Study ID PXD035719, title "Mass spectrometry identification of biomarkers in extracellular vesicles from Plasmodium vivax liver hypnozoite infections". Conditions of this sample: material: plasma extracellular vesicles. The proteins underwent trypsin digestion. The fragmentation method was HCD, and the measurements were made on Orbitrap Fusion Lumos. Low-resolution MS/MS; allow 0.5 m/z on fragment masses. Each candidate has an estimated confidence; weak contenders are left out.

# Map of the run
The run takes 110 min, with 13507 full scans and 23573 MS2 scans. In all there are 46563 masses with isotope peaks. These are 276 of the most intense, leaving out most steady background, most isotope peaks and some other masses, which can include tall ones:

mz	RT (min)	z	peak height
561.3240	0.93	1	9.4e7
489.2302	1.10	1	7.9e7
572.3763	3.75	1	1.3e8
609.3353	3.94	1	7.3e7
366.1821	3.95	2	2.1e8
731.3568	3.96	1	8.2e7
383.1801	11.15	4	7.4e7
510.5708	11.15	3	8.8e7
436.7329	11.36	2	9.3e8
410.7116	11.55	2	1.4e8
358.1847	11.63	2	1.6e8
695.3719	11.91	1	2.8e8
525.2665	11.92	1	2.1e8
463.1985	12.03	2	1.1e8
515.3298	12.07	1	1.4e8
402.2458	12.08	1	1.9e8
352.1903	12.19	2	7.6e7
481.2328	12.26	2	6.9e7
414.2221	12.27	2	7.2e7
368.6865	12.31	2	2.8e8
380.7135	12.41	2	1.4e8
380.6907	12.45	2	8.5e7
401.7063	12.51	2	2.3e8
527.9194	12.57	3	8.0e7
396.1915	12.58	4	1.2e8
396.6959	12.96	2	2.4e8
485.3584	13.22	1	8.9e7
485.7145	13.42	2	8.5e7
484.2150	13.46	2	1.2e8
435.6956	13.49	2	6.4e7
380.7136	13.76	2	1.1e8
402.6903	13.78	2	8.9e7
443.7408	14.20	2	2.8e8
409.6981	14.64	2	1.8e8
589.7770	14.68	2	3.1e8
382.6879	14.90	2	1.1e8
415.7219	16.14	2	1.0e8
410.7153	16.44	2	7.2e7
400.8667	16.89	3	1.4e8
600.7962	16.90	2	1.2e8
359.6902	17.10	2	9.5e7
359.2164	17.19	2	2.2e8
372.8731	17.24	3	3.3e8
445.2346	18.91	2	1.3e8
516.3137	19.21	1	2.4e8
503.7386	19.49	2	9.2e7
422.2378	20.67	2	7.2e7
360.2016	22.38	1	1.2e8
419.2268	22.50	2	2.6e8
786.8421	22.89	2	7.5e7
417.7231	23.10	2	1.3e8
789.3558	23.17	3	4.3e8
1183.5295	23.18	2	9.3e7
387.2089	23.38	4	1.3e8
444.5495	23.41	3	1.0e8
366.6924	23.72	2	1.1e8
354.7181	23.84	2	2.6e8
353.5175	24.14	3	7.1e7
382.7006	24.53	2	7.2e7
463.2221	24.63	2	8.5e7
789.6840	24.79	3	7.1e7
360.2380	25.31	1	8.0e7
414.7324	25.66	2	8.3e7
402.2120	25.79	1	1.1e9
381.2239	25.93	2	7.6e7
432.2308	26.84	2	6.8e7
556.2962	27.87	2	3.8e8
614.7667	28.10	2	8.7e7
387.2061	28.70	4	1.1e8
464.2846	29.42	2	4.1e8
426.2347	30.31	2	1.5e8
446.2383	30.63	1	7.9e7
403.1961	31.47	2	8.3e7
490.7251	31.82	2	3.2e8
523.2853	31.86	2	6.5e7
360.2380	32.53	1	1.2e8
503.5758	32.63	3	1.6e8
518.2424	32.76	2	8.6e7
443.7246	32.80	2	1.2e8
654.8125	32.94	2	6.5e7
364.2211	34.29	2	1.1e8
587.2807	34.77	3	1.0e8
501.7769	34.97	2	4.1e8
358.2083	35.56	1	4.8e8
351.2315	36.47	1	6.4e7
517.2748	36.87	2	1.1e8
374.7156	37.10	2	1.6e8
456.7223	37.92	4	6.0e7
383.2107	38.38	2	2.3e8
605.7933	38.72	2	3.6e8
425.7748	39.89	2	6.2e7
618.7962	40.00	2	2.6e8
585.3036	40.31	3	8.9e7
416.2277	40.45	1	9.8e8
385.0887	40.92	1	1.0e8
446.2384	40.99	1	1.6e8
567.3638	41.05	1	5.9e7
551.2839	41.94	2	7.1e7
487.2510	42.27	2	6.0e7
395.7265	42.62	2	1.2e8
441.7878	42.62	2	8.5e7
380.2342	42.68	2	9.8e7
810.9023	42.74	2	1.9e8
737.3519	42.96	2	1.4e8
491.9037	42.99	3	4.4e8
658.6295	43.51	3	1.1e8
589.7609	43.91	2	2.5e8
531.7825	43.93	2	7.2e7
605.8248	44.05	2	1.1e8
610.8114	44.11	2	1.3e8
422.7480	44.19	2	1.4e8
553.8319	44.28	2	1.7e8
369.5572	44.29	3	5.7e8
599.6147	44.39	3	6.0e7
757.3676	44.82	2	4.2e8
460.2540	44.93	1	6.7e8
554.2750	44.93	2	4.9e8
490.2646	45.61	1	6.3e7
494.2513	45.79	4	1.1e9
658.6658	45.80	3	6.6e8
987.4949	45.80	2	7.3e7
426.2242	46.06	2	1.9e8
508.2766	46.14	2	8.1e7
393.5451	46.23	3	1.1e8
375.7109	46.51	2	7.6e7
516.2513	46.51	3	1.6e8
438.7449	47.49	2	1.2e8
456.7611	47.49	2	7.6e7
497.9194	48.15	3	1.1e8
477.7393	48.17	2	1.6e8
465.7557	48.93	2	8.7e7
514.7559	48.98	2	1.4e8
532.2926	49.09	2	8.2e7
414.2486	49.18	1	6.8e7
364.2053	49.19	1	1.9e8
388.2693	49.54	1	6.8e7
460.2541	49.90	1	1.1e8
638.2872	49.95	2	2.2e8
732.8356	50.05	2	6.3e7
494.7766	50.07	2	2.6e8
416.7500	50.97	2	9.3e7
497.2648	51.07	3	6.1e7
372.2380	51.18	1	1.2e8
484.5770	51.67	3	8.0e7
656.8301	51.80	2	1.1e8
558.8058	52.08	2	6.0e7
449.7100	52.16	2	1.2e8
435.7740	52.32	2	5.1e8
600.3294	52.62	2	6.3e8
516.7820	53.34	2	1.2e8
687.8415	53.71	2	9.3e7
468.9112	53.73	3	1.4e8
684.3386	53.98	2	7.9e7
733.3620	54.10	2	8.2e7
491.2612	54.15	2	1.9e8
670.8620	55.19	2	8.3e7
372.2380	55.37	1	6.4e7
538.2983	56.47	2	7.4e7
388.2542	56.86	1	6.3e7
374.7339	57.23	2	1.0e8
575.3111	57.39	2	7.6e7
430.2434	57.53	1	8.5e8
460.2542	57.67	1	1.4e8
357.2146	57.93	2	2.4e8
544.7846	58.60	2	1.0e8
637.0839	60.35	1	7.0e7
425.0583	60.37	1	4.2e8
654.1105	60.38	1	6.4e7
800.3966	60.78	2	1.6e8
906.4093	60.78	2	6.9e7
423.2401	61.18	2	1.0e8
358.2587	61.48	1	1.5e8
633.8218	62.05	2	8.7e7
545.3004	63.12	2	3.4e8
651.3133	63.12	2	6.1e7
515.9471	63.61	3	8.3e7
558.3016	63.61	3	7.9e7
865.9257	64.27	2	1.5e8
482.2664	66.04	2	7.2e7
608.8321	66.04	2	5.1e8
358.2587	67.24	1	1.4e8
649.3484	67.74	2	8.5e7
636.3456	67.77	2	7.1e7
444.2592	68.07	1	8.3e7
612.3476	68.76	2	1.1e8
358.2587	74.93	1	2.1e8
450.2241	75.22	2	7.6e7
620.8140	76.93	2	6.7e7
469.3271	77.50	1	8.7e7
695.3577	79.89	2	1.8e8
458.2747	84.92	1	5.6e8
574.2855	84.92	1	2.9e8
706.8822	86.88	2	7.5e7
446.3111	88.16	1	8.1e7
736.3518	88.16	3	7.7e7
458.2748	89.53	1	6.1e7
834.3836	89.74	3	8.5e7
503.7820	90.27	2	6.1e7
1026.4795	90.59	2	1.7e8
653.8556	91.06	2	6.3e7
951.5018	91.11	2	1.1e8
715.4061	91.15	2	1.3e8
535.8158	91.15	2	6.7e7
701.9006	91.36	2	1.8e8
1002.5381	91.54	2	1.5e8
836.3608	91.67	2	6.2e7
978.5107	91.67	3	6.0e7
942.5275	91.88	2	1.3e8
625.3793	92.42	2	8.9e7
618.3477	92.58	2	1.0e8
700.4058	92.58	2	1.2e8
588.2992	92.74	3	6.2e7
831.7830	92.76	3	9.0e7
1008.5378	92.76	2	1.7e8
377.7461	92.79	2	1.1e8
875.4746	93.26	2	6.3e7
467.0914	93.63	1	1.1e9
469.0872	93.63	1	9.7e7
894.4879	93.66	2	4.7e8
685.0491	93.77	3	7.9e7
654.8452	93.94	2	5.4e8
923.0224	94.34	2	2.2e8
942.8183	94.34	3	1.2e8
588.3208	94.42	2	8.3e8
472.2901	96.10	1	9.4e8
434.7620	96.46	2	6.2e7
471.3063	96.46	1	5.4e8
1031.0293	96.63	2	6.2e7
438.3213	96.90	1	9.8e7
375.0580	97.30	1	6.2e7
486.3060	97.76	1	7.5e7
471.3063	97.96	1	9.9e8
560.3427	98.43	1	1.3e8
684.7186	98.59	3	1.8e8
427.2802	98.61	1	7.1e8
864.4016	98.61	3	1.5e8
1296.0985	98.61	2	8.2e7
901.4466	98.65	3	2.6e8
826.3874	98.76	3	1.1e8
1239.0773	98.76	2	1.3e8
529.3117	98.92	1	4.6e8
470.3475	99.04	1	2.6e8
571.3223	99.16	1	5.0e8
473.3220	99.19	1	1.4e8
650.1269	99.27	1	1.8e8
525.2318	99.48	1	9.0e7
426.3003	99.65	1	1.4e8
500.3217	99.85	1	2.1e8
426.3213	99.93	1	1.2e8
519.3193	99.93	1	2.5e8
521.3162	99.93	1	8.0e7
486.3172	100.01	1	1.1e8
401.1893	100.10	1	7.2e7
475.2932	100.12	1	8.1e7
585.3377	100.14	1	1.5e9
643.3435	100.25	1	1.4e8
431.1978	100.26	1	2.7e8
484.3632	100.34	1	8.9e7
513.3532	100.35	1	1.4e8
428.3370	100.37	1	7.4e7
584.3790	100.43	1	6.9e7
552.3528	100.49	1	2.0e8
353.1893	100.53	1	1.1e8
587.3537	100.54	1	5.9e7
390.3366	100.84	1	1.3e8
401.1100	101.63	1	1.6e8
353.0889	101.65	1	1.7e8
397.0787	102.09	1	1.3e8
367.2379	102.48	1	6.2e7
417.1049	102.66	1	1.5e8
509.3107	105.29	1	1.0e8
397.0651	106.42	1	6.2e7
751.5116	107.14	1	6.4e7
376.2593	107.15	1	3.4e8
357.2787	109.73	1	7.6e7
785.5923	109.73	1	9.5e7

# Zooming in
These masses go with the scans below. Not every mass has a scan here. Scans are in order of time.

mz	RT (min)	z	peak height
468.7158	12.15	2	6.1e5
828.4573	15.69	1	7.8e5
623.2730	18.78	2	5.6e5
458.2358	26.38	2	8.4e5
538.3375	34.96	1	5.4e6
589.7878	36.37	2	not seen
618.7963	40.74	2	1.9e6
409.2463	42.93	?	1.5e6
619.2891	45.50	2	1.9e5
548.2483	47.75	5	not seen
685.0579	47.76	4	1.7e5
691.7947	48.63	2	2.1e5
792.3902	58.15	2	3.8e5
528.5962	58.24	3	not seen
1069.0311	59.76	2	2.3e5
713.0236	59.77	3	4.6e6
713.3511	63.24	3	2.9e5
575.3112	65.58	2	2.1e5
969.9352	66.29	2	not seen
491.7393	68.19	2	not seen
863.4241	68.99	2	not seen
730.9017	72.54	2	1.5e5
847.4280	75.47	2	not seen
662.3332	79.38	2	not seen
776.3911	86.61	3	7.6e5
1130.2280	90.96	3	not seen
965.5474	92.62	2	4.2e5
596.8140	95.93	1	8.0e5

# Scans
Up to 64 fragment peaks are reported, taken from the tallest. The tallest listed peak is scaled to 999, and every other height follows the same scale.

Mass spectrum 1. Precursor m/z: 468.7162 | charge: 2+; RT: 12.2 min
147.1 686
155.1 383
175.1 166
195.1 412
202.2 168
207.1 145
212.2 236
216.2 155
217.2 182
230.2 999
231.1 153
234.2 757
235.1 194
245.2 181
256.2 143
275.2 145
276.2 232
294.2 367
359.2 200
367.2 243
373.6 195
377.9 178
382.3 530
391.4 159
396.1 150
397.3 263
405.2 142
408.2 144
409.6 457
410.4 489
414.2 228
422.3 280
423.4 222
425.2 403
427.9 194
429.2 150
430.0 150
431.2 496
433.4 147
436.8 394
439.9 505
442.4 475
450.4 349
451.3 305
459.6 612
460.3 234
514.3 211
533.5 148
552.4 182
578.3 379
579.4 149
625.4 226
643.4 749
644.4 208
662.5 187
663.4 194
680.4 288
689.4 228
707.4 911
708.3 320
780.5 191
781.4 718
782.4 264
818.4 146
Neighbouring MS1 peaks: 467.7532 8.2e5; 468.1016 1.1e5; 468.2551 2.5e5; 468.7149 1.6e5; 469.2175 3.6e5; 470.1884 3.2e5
Sequence: TQEFHM[Oxidation]K, almost certain
Ions assigned: y1 = 147.1; a2 = 202.2; b2-H2O = 212.2; b2 = 230.2; y2-H2O = 276.2; y2 = 294.2; b3 = 359.2; y3-NH3 = 414.2; y3 = 431.2; parent-H2O++ = 459.6; y4 = 578.3; y4 isotope = 579.4; b5-H2O = 625.4; b5 = 643.4; b5 isotope = 644.4; y5-H2O = 689.4; y5 = 707.4; y5 isotope = 708.3

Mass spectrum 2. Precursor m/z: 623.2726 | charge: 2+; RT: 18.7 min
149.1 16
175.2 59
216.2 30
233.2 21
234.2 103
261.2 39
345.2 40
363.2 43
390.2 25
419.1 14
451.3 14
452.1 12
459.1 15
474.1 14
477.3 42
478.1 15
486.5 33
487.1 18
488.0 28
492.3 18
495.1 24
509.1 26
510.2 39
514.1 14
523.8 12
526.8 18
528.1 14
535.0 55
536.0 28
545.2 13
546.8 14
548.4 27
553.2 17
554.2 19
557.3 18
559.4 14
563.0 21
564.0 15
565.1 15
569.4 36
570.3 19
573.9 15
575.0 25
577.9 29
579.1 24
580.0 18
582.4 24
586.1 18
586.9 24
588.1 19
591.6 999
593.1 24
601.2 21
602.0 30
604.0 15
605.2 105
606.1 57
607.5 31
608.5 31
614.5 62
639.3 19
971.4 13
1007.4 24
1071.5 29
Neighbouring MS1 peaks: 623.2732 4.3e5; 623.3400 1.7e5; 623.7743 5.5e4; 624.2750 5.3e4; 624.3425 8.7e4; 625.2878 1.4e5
Sequence: no peptide assigned

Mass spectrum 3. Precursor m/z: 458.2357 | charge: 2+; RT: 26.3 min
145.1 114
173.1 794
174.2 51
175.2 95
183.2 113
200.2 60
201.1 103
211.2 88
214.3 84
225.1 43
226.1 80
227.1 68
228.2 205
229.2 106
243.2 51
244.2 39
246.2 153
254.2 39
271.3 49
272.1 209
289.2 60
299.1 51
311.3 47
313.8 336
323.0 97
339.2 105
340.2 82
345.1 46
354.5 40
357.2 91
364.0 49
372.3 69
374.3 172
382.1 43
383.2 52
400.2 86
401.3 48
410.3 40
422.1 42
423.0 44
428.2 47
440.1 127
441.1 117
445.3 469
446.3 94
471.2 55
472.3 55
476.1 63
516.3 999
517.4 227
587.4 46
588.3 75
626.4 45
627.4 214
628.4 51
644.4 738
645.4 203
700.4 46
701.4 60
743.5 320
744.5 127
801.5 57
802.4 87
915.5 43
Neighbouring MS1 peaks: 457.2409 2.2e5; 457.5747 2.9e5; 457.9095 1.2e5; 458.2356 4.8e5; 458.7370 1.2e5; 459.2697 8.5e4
Sequence: RAESAEPR, almost certain
Ions assigned: y1 = 175.2; a2 = 200.2; b2-NH3 = 211.2; b2 = 228.2; y2-H2O = 254.2; y2 = 272.1; b6-H2O++ = 313.8; b3-H2O = 339.2; b3 = 357.2; y3-H2O = 383.2; y3 = 401.3; b6-H2O = 626.4; b6 = 644.4; b6 isotope = 645.4

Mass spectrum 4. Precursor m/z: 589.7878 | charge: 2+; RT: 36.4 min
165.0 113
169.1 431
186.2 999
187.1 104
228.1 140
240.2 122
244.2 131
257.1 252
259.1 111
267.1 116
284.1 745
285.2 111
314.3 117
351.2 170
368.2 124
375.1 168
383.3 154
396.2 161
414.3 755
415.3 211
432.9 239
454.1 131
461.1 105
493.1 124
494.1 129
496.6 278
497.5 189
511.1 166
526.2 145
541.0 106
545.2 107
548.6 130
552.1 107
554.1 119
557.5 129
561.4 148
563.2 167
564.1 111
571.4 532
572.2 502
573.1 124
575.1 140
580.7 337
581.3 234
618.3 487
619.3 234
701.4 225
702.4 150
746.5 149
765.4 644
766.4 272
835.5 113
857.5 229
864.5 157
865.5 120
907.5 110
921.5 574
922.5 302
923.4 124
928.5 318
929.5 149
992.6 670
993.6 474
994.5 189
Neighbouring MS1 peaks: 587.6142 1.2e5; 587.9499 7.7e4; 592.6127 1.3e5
Sequence: unknown

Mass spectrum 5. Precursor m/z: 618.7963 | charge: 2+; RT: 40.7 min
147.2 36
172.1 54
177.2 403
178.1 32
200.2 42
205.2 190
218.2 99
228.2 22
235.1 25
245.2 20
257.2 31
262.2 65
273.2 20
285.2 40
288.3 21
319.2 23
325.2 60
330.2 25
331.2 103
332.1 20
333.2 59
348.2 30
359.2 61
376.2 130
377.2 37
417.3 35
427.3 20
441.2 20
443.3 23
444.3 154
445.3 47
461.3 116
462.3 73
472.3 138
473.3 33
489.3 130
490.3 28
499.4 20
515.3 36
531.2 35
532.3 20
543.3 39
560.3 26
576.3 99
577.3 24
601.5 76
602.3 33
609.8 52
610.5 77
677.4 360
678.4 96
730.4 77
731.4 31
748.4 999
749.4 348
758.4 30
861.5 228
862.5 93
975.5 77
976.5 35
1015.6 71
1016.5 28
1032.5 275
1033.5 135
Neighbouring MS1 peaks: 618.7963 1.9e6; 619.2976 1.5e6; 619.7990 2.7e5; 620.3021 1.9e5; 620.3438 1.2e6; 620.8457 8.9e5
Sequence: GFGNIATNEDAK, almost certain
Ions assigned: y1 = 147.2; a2 = 177.2; y2-H2O = 200.2; b2 = 205.2; y2 = 218.2; b3 = 262.2; y3 = 333.2; a4 = 348.2; b4-NH3 = 359.2; b4 = 376.2; b4 isotope = 377.2; y4-H2O = 444.3; a5 = 461.3; b5-NH3 = 472.3; b5-NH3 isotope = 473.3; b5 = 489.3; b5 isotope = 490.3; b6-NH3 = 543.3; b6 = 560.3; y5 = 576.3; y5 isotope = 577.3; parent-H2O++ = 609.8; y6 = 677.4; y6 isotope = 678.4; y7-H2O = 730.4; y7 = 748.4; y7 isotope = 749.4; b8-NH3 = 758.4; y8 = 861.5; y8 isotope = 862.5; y9 = 975.5; y9 isotope = 976.5; y10-NH3 = 1015.6; y10-NH3 isotope = 1016.5; y10 = 1032.5; y10 isotope = 1033.5

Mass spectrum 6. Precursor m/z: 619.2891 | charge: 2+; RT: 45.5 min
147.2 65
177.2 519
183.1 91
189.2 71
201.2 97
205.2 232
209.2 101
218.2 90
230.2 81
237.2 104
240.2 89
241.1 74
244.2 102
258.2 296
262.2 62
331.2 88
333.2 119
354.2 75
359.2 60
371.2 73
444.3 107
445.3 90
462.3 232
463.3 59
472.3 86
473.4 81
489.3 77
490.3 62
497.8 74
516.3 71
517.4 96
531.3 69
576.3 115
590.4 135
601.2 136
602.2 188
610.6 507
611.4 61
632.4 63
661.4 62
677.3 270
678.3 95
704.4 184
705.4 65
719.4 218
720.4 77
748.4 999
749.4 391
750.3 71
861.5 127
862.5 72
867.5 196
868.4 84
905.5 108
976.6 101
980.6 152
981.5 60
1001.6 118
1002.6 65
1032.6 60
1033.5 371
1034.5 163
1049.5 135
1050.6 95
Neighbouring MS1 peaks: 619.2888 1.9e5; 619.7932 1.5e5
Relative to scan 5, the neutral mass is about 0.99 Da heavier. The peaks in common include scan 5's b3, y1, y2, y3, y5, y6, y7 and y8.
Sequence: GFGN[Deamidated]IATNEDAK, highly likely
Ions assigned: y1 = 147.2; a2 = 177.2; y2-NH3 = 201.2; b2 = 205.2; y2 = 218.2; b3-H2O = 244.2; b3 = 262.2; y3 = 333.2; b4-H2O = 359.2; y4-H2O = 444.3; y4 = 462.3; y4 isotope = 463.3; b5-H2O = 472.3; b5 = 490.3; y10++ = 517.4; y5 = 576.3; parent-H2O++ = 610.6; y6 = 677.3; y6 isotope = 678.3; y7 = 748.4; y7 isotope = 749.4; y8 = 861.5; y8 isotope = 862.5; b9 = 905.5; y9 = 976.6; y10 = 1033.5; y10 isotope = 1034.5

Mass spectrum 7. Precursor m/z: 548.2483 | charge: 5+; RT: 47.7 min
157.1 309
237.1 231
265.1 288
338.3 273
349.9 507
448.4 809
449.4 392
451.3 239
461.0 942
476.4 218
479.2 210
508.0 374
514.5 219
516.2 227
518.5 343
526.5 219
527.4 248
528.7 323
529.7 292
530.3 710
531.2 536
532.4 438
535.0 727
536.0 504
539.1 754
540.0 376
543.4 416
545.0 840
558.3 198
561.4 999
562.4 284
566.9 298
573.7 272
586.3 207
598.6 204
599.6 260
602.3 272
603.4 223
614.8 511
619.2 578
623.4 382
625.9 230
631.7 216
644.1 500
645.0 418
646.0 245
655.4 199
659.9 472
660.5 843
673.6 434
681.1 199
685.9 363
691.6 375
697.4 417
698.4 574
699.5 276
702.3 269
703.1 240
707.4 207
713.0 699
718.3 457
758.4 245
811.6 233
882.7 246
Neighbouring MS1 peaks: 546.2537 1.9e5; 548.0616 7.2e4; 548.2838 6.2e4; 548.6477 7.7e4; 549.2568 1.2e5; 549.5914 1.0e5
Sequence: TM[Dioxidation]EAHPYSTM[Oxidation]HNSNNYLHLSVSR, more likely than not
Ions assigned: y1-H2O = 157.1; a2 = 237.1; b2 = 265.1; y4 = 448.4; y13+++ = 514.5; y5 = 561.4; y5 isotope = 562.4; b10++ = 599.6; b5 = 602.3; y6 = 698.4; y6 isotope = 699.5; y12++ = 702.3; y18+++ = 713.0; y7 = 811.6; b15++ = 882.7

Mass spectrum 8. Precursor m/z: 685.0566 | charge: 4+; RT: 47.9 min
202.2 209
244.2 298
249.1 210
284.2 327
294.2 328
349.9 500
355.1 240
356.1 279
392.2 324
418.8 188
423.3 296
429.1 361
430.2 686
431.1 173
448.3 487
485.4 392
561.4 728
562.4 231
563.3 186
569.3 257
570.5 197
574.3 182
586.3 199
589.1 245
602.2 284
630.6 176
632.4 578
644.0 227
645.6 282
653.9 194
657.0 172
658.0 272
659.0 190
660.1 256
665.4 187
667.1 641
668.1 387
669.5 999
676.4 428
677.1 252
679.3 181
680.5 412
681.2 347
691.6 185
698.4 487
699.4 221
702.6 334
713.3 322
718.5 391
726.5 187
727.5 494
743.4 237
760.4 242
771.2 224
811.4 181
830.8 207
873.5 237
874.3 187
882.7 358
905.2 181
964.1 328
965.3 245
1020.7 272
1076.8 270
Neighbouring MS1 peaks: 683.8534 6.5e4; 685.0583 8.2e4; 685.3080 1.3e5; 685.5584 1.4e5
Sequence: TM[Oxidation]EAHPYSTM[Dioxidation]HNSNNYLHLSVSR, more likely than not
Ions assigned: y2-H2O = 244.2; b2 = 249.1; y4 = 448.3; y5 = 561.4; y5 isotope = 562.4; b5 = 586.3; y11++ = 645.6; b6-H2O = 665.4; y6 = 698.4; y6 isotope = 699.4; y12++ = 702.6; b18+++ = 726.5; y13++ = 771.2; y7 = 811.4; b15++ = 882.7; b16++ = 964.1; b17++ = 1020.7; y18++ = 1076.8

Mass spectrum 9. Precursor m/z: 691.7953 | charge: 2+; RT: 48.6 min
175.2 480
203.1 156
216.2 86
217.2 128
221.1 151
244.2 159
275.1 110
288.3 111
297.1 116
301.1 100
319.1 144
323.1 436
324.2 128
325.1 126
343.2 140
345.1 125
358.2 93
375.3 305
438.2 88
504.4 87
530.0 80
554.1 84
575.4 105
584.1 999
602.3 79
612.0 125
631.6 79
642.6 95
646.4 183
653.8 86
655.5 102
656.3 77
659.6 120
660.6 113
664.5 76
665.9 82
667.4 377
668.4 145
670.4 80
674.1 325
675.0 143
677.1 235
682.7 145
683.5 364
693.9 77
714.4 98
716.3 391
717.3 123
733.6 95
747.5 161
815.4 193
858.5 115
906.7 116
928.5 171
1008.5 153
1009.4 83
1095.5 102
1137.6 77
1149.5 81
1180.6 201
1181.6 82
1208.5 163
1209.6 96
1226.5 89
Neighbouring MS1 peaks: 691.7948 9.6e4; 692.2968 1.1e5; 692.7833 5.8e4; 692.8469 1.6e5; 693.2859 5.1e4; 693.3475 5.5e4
Sequence: SEYQADYESLR with a sodium ion in place of a proton (+21.982 Da) (unlocalised), highly likely
Ions assigned: y1 = 175.2; b2-H2O = 221.1; y2 = 288.3; y3 = 375.3; y4 = 504.4; y5 = 667.4; y5 isotope = 668.4; parent-H2O++ = 682.7; b6 = 716.3; b6 isotope = 717.3; b8 = 1008.5; b8 isotope = 1009.4; b9 = 1095.5; a10 = 1180.6; b10 = 1208.5; b10 isotope = 1209.6

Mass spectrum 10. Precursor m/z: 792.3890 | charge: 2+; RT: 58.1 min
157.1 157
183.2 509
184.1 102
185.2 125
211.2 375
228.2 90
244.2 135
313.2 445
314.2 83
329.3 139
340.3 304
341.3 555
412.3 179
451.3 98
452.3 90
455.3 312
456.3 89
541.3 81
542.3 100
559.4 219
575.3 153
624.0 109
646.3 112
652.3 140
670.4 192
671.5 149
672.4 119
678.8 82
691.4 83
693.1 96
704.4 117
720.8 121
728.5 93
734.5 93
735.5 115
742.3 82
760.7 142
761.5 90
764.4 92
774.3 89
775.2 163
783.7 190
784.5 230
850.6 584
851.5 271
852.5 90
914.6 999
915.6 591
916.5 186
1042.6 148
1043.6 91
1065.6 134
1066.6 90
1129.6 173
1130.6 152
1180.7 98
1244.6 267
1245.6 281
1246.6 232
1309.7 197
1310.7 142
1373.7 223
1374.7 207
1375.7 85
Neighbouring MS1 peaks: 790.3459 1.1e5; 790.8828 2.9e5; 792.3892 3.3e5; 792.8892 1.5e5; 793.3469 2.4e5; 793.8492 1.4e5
Sequence: PLEDSQPLEM[Oxidation]VGPR, highly likely
Ions assigned: y1-H2O = 157.1; a2 = 183.2; b2 = 211.2; y3 = 329.3; b3 = 340.3; b4 = 455.3; b4 isotope = 456.3; b5 = 542.3; y5 = 575.3; b6-H2O = 652.3; b6 = 670.4; y6 = 704.4; parent-H2O++ = 783.7; y8 = 914.6; y8 isotope = 915.6; y9 = 1042.6; y9 isotope = 1043.6; y10 = 1129.6; y10 isotope = 1130.6; y11 = 1244.6; y12 = 1373.7; y12 isotope = 1374.7

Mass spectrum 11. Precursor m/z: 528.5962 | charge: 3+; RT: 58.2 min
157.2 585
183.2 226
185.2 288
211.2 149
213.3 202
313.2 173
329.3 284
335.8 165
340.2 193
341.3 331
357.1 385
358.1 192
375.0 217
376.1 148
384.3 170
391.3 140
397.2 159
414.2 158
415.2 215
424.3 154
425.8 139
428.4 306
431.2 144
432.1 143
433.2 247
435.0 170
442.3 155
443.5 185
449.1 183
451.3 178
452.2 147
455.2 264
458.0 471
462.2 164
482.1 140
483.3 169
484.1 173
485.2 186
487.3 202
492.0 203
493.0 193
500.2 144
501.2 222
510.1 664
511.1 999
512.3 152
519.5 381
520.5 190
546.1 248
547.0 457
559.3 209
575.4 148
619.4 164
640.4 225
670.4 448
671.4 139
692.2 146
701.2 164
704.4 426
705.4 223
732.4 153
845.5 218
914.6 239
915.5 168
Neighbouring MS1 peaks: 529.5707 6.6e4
Same neutral mass as scan 10, in a different charge state and at about the same time. The peaks in common include that scan's b2, b3, b6, y3, y5, y6 and y8.
Sequence: PLEDSQPLEM[Oxidation]VGPR, almost certain
Ions assigned: y1-H2O = 157.2; a2 = 183.2; b2 = 211.2; y3 = 329.3; b3 = 340.2; b7++ = 384.3; y4 = 428.4; y8++ = 458.0; y5 = 575.4; b6 = 670.4; b6 isotope = 671.4; y6 = 704.4; y8 = 914.6; y8 isotope = 915.5

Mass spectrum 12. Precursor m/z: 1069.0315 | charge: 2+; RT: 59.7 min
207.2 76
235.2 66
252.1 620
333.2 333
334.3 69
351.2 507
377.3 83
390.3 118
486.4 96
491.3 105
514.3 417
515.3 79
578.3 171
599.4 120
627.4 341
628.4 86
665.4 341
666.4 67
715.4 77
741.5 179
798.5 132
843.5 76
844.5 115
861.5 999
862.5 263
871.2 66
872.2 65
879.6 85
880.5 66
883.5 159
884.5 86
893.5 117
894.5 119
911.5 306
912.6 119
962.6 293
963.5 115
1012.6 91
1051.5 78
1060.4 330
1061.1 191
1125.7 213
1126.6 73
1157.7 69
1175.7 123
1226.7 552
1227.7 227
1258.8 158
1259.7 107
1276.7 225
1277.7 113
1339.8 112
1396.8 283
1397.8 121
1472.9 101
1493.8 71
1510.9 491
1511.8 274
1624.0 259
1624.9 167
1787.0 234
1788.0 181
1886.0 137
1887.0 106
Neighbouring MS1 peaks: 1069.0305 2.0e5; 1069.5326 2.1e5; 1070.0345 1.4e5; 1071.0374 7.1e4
Sequence: HNVYINGITYTPVSSTNEK, almost certain
Ions assigned: b2-NH3 = 235.2; b2 = 252.1; b3-H2O = 333.2; b3 = 351.2; y3 = 390.3; a4 = 486.4; y4 = 491.3; b4 = 514.3; b4 isotope = 515.3; y5 = 578.3; a5 = 599.4; b5 = 627.4; b5 isotope = 628.4; y6 = 665.4; y6 isotope = 666.4; b6 = 741.5; b7 = 798.5; y8-H2O = 843.5; y8-NH3 = 844.5; y8 = 861.5; y8 isotope = 862.5; a8 = 883.5; b8-H2O = 893.5; b8-NH3 = 894.5; b8 = 911.5; b8 isotope = 912.6; y9 = 962.6; y9 isotope = 963.5; b9 = 1012.6; parent-H2O++ = 1060.4; y10 = 1125.7; y10 isotope = 1126.6; b10-H2O = 1157.7; b10 = 1175.7; y11 = 1226.7; y11 isotope = 1227.7; b11-H2O = 1258.8; b11-H2O isotope = 1259.7; b11 = 1276.7; b11 isotope = 1277.7; y12 = 1339.8; y13 = 1396.8; y13 isotope = 1397.8; b13 = 1472.9; y14-NH3 = 1493.8; y14 = 1510.9; y14 isotope = 1511.8; y15 = 1624.0; y15 isotope = 1624.9; y16 = 1787.0; y16 isotope = 1788.0; y17 = 1886.0; y17 isotope = 1887.0

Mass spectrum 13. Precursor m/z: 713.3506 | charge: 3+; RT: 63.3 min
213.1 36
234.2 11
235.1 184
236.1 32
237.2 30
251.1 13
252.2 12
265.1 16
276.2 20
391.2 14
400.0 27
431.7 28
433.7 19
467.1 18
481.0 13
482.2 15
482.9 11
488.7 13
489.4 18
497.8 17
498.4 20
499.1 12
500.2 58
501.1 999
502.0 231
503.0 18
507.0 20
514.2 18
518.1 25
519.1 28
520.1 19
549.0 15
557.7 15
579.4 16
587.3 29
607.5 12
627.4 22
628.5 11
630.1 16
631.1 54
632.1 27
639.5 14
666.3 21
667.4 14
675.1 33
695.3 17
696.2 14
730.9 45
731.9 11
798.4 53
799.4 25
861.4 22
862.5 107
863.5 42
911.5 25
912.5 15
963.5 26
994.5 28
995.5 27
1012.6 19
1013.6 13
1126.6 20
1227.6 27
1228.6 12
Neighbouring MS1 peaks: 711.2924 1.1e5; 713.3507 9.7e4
Relative to scan 12, the neutral mass is about 0.98 Da heavier. Recurring here: that scan's b5, b7, b8 and b9.
Sequence: HNVYINGITYTPVSSTN[Deamidated]EK, almost certain
Ions assigned: b2-NH3 = 235.1; y2 = 276.2; b7++ = 400.0; y8++ = 431.7; b9++ = 507.0; b5 = 627.4; b5 isotope = 628.5; y6 = 666.3; b7 = 798.4; b7 isotope = 799.4; y8 = 862.5; y8 isotope = 863.5; b8 = 911.5; b8 isotope = 912.5; y9 = 963.5; b9-H2O = 994.5; b9 = 1012.6; b9 isotope = 1013.6; y10 = 1126.6; y11 = 1227.6; y11 isotope = 1228.6

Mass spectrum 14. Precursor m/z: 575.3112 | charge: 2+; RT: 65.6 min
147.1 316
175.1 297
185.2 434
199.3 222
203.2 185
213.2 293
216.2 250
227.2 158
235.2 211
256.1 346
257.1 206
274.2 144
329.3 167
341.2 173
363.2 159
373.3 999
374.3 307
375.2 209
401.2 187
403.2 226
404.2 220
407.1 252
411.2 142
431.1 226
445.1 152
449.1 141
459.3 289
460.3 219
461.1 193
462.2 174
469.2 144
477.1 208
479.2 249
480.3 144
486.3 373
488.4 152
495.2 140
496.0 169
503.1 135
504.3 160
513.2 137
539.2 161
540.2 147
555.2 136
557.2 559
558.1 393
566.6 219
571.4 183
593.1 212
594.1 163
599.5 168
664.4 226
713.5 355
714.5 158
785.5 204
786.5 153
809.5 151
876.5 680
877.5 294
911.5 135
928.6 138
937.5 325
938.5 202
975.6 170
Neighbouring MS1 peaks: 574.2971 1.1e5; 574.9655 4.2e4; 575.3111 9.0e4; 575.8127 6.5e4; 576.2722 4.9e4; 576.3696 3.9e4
Sequence: SSVYNLLPEK, almost certain
Ions assigned: y1 or a2 = 147.1; b2 = 175.1; b3-H2O = 256.1; b3 = 274.2; y3 = 373.3; y3 isotope = 374.3; y4 = 486.3; y8++ = 488.4; parent-H2O++ = 566.6; y5 = 599.5; b6 = 664.4; y6 = 713.5; y6 isotope = 714.5; y7 = 876.5; y7 isotope = 877.5; y8 = 975.6

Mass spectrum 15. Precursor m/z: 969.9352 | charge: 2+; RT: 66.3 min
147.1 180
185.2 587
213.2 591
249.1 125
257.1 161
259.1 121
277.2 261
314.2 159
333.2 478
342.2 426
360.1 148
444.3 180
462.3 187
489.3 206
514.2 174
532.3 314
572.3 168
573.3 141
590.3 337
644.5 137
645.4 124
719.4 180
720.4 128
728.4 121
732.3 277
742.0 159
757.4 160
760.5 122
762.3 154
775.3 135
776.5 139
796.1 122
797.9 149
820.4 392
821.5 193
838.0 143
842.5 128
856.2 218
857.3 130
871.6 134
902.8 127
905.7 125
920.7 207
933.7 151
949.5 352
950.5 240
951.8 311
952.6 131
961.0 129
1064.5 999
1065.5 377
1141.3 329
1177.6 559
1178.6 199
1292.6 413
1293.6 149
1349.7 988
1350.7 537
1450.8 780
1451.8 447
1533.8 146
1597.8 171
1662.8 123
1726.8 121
Sequence: VLEM[Oxidation]TGDIDETEQEWK, almost certain
Ions assigned: y1 = 147.1; a2 = 185.2; b2 = 213.2; a3 = 314.2; y2 = 333.2; b3 = 342.2; y3-H2O = 444.3; y3 = 462.3; b4 = 489.3; b5-H2O or y4-H2O = 572.3; y4 or b5 = 590.3; y5 = 719.4; b7 = 762.3; y6 = 820.4; y6 isotope = 821.5; y15++ = 920.7; y7 = 949.5; y7 isotope = 950.5; parent-H2O++ = 961.0; y8 = 1064.5; y8 isotope = 1065.5; y9 = 1177.6; y9 isotope = 1178.6; y10 = 1292.6; y10 isotope = 1293.6; y11 = 1349.7; y11 isotope = 1350.7; y12 = 1450.8; y12 isotope = 1451.8; y13 = 1597.8; y14 = 1726.8

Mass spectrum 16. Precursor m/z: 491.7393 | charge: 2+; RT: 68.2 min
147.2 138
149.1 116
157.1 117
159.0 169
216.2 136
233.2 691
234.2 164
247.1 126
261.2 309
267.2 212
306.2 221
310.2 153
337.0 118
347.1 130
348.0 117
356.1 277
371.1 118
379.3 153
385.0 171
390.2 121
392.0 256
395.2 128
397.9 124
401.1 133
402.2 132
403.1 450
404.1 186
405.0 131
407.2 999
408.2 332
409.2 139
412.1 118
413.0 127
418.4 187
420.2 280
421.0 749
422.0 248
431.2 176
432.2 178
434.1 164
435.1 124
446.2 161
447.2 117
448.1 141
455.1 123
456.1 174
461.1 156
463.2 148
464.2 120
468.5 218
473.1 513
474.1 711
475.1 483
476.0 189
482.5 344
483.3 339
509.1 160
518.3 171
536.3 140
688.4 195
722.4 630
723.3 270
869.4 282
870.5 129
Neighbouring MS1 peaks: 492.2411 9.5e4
Sequence: LFWEPM[Dioxidation]K, highly likely
Ions assigned: y1 = 147.2; imm(W) = 159.0; a2 = 233.2; b2 = 261.2; y2 = 310.2; y3-NH3 = 390.2; y3 = 407.2; y3 isotope = 408.2; parent-H2O++ = 482.5; y4 = 536.3; y5 = 722.4; y5 isotope = 723.3; y6 = 869.4; y6 isotope = 870.5

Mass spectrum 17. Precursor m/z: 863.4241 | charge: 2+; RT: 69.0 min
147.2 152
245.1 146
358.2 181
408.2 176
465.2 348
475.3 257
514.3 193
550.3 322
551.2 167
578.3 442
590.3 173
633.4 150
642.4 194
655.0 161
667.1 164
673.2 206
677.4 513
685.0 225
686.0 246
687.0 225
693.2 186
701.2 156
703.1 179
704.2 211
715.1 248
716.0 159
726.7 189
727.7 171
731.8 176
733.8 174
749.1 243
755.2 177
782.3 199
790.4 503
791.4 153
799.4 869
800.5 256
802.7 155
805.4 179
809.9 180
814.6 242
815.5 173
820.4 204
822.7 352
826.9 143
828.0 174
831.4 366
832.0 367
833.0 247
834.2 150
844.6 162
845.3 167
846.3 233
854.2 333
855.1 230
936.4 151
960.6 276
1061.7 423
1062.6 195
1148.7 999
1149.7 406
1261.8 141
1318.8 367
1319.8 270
Sequence: M[Oxidation]PM[Dioxidation]GLSTGIISDSQIK, more likely than not; or MP[Oxidation]M[Dioxidation]GLSTGIISDSQIK, less likely
Same sequence; the site is what is uncertain.
Ions assigned (top candidate): y1 = 147.2; b2 = 245.1; b3 = 408.2; b4 = 465.2; y4 = 475.3; a5 = 550.3; b5 = 578.3; y5 = 590.3; y6 = 677.4; y7 or y15++ = 790.4; b8-H2O = 805.4; parent-H2O++ = 854.2; b9 = 936.4; y9 = 960.6; y10 = 1061.7; y10 isotope = 1062.6; y11 = 1148.7; y11 isotope = 1149.7; y12 = 1261.8; y13 = 1318.8; y13 isotope = 1319.8

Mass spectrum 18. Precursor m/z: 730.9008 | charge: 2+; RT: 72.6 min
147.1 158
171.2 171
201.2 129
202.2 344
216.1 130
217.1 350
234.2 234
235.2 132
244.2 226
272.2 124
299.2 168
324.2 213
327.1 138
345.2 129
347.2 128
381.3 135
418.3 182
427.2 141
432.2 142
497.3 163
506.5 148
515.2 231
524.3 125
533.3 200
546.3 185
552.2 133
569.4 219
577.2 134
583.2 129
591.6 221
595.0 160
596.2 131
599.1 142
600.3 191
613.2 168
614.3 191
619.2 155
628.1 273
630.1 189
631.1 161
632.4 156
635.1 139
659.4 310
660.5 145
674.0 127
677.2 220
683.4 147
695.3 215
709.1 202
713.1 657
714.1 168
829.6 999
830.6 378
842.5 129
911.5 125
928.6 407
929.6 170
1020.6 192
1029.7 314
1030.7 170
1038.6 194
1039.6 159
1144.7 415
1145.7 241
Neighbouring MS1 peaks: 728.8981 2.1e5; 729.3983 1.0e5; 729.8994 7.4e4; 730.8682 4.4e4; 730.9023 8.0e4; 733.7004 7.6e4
Sequence: STQDTVVALQALSK, almost certain
Ions assigned: y1 = 147.1; b2-H2O = 171.2; y2 = 234.2; b3-H2O = 299.2; y3 = 347.2; y4 = 418.3; b4 = 432.2; b5-H2O = 515.2; b5 = 533.3; y5 = 546.3; b6-H2O = 614.3; b6 = 632.4; y6 = 659.4; y6 isotope = 660.5; y8 = 829.6; y8 isotope = 830.6; y9 = 928.6; y9 isotope = 929.6; y10 = 1029.7; y10 isotope = 1030.7; y11 = 1144.7; y11 isotope = 1145.7

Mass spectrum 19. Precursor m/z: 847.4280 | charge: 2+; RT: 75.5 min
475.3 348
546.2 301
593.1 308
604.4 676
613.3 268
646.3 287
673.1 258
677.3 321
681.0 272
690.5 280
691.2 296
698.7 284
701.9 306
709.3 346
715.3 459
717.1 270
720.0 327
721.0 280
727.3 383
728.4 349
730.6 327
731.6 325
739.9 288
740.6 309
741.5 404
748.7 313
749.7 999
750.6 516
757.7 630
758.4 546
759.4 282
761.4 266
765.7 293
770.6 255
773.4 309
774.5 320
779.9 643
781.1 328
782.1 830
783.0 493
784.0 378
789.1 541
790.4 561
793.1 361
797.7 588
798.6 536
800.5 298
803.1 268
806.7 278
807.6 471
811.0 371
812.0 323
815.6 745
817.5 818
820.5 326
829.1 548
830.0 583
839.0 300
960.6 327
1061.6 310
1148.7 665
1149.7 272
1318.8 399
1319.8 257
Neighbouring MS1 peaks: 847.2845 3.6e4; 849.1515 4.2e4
Sequence: MPM[Oxidation]GLSTGIISDSQIK, about even; or M[Oxidation]PMGLSTGIISDSQIK, less likely
Same sequence; the site is what is uncertain.
Ions assigned (top candidate): y4 = 475.3; b5 = 546.2; y6 = 677.3; y15++ = 782.1; y7 = 790.4; y9 = 960.6; y10 = 1061.6; y11 = 1148.7; y11 isotope = 1149.7; y13 = 1318.8; y13 isotope = 1319.8

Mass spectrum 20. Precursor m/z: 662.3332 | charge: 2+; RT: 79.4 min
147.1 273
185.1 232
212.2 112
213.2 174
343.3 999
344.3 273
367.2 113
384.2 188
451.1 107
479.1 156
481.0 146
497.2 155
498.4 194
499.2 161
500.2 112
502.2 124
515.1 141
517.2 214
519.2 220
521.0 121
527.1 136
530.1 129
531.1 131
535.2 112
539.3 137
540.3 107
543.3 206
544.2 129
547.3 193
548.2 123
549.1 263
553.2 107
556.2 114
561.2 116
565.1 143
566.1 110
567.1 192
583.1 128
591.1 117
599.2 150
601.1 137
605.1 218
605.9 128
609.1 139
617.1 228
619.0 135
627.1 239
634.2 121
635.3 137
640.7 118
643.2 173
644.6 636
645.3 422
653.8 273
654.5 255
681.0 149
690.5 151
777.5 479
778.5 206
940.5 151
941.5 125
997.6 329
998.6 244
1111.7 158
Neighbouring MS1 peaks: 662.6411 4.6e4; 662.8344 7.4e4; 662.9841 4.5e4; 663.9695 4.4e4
Sequence: N[Deamidated]PNGYSFSIPVK, highly likely
Ions assigned: y1 = 147.1; a2 = 185.1; b2 = 213.2; y3 = 343.3; b4-NH3 = 367.2; b4 = 384.2; a5 = 519.2; y5 = 543.3; b5 = 547.3; b6 = 634.2; y6 = 690.5; y7 = 777.5; y7 isotope = 778.5; y8 = 940.5; y9 = 997.6; y9 isotope = 998.6; y10 = 1111.7

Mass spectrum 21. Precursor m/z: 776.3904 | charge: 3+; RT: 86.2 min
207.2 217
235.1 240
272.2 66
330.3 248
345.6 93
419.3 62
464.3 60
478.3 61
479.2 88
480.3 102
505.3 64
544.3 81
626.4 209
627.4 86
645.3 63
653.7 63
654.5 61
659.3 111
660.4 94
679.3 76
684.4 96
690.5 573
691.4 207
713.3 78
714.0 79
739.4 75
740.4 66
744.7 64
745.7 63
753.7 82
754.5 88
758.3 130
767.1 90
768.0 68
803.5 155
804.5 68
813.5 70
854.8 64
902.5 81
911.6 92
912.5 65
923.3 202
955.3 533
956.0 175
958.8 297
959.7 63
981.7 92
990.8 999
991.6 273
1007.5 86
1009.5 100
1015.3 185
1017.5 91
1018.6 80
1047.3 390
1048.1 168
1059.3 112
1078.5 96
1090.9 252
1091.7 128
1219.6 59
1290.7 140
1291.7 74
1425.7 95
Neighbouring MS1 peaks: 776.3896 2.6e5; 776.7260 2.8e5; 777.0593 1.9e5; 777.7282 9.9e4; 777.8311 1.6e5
Sequence: FSIASNYRLEEDVLPEM[Oxidation]GIK, almost certain
Ions assigned: a2 = 207.2; b2 = 235.1; b3-H2O = 330.3; y6++ = 345.6; b4 = 419.3; y4 = 464.3; a5 = 478.3; y6 = 690.5; y6 isotope = 691.4; b12++ = 713.3; y7 = 803.5; y7 isotope = 804.5; y14++ = 854.8; y8 = 902.5; y15++ = 911.6; y16++ = 955.3; y17-H2O++ = 981.7; y17++ = 990.8; y9 = 1017.5; y18++ = 1047.3; y19++ or b19++ = 1090.9; b12 = 1425.7

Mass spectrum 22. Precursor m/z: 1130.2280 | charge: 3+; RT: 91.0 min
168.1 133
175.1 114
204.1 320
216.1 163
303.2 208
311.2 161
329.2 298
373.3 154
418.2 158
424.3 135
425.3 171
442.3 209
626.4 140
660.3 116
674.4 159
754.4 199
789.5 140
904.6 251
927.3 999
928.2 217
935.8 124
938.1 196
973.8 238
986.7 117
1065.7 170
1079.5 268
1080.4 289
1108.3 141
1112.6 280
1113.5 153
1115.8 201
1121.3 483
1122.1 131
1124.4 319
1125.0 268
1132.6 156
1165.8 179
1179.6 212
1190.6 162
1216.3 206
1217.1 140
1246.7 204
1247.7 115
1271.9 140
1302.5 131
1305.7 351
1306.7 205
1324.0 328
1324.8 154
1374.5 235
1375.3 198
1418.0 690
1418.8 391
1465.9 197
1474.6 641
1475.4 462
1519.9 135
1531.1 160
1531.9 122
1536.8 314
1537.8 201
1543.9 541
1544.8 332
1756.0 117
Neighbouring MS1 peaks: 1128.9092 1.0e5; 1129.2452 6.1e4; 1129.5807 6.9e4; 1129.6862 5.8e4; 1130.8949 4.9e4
Sequence: QSLILSTSQTTAPDAPPDPTVDQVDDTSIVVR and a sodium ion in place of a proton (+21.982 Da), position not fixed by the fragments, highly likely
Ions assigned: y1 = 175.1; b2 = 216.1; b3-H2O = 311.2; b3 = 329.2; y3 = 373.3; b4-H2O = 424.3; b4-NH3 = 425.3; b4 = 442.3; y6 = 674.4; y7 = 789.5; y8 = 904.6; y17++ = 927.3; y20++ = 1079.5; parent-H2O+++ = 1124.4; y22++ = 1165.8; y23++ = 1216.3; y11 = 1246.7; y11 isotope = 1247.7; y25++ = 1324.0; y26++ = 1374.5; y27++ = 1418.0; y28++ = 1474.6; b15-NH3 = 1519.9; y29++ = 1531.1; b15 = 1536.8; b15 isotope = 1537.8; y14 = 1543.9; y14 isotope = 1544.8; y16 = 1756.0

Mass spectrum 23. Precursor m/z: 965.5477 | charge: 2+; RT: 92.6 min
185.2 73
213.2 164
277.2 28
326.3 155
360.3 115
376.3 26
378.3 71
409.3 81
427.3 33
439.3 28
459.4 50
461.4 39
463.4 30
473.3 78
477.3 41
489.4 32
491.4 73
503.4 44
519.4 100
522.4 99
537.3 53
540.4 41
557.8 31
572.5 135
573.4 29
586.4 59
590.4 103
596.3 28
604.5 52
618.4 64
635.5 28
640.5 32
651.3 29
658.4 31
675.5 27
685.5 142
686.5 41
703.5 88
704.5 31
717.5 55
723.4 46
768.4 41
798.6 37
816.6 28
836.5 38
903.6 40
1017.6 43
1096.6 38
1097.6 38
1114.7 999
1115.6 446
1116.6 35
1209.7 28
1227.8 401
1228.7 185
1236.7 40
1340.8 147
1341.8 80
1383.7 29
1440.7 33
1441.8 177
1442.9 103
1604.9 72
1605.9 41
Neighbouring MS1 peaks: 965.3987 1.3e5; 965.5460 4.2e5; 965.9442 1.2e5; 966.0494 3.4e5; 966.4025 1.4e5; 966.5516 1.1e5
Sequence: LVLYTILPNGEVVGDTVK, almost certain
Ions assigned: a2 = 185.2; b2 = 213.2; b3 = 326.3; a4 = 461.4; b4 = 489.4; y5 = 519.4; b5-H2O = 572.5; b5 = 590.4; y6 = 618.4; a6 = 675.5; b6-H2O = 685.5; b6 = 703.5; b6 isotope = 704.5; y7 = 717.5; b7-H2O = 798.6; b7 = 816.6; y9 = 903.6; y10 = 1017.6; y11-H2O = 1096.6; y11 = 1114.7; y11 isotope = 1115.6; y12-H2O = 1209.7; y12 = 1227.8; y12 isotope = 1228.7; y13 = 1340.8; y13 isotope = 1341.8; y14 = 1441.8; y14 isotope = 1442.9; y15 = 1604.9; y15 isotope = 1605.9

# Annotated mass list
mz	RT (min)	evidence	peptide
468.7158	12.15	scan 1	TQEFHM[Oxidation]K
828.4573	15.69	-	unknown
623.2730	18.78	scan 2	unknown
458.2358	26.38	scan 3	RAESAEPR
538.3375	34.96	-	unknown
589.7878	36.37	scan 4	unknown
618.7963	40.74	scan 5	GFGNIATNEDAK
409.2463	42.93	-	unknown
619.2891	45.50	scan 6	GFGN[Deamidated]IATNEDAK
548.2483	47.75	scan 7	TM[Dioxidation]EAHPYSTM[Oxidation]HNSNNYLHLSVSR (uncertain)
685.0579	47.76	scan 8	TM[Oxidation]EAHPYSTM[Dioxidation]HNSNNYLHLSVSR (uncertain)
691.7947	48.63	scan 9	SEYQADYESLR and a sodium ion in place of a proton (+21.982 Da), position not fixed by the fragments
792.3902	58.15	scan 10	PLEDSQPLEM[Oxidation]VGPR
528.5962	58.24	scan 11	PLEDSQPLEM[Oxidation]VGPR
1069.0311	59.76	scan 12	HNVYINGITYTPVSSTNEK
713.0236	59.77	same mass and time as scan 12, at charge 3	HNVYINGITYTPVSSTNEK
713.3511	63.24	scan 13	HNVYINGITYTPVSSTN[Deamidated]EK
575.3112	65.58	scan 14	SSVYNLLPEK
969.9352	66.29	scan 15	VLEM[Oxidation]TGDIDETEQEWK
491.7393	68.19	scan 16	LFWEPM[Dioxidation]K
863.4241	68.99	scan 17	M[Oxidation]PM[Dioxidation]GLSTGIISDSQIK (site uncertain)
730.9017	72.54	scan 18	STQDTVVALQALSK
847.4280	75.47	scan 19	MPM[Oxidation]GLSTGIISDSQIK (site uncertain)
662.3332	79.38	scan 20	N[Deamidated]PNGYSFSIPVK
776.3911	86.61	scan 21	FSIASNYRLEEDVLPEM[Oxidation]GIK
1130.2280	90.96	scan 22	QSLILSTSQTTAPDAPPDPTVDQVDDTSIVVR and a sodium ion in place of a proton (+21.982 Da), position not fixed by the fragments
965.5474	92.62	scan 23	LVLYTILPNGEVVGDTVK
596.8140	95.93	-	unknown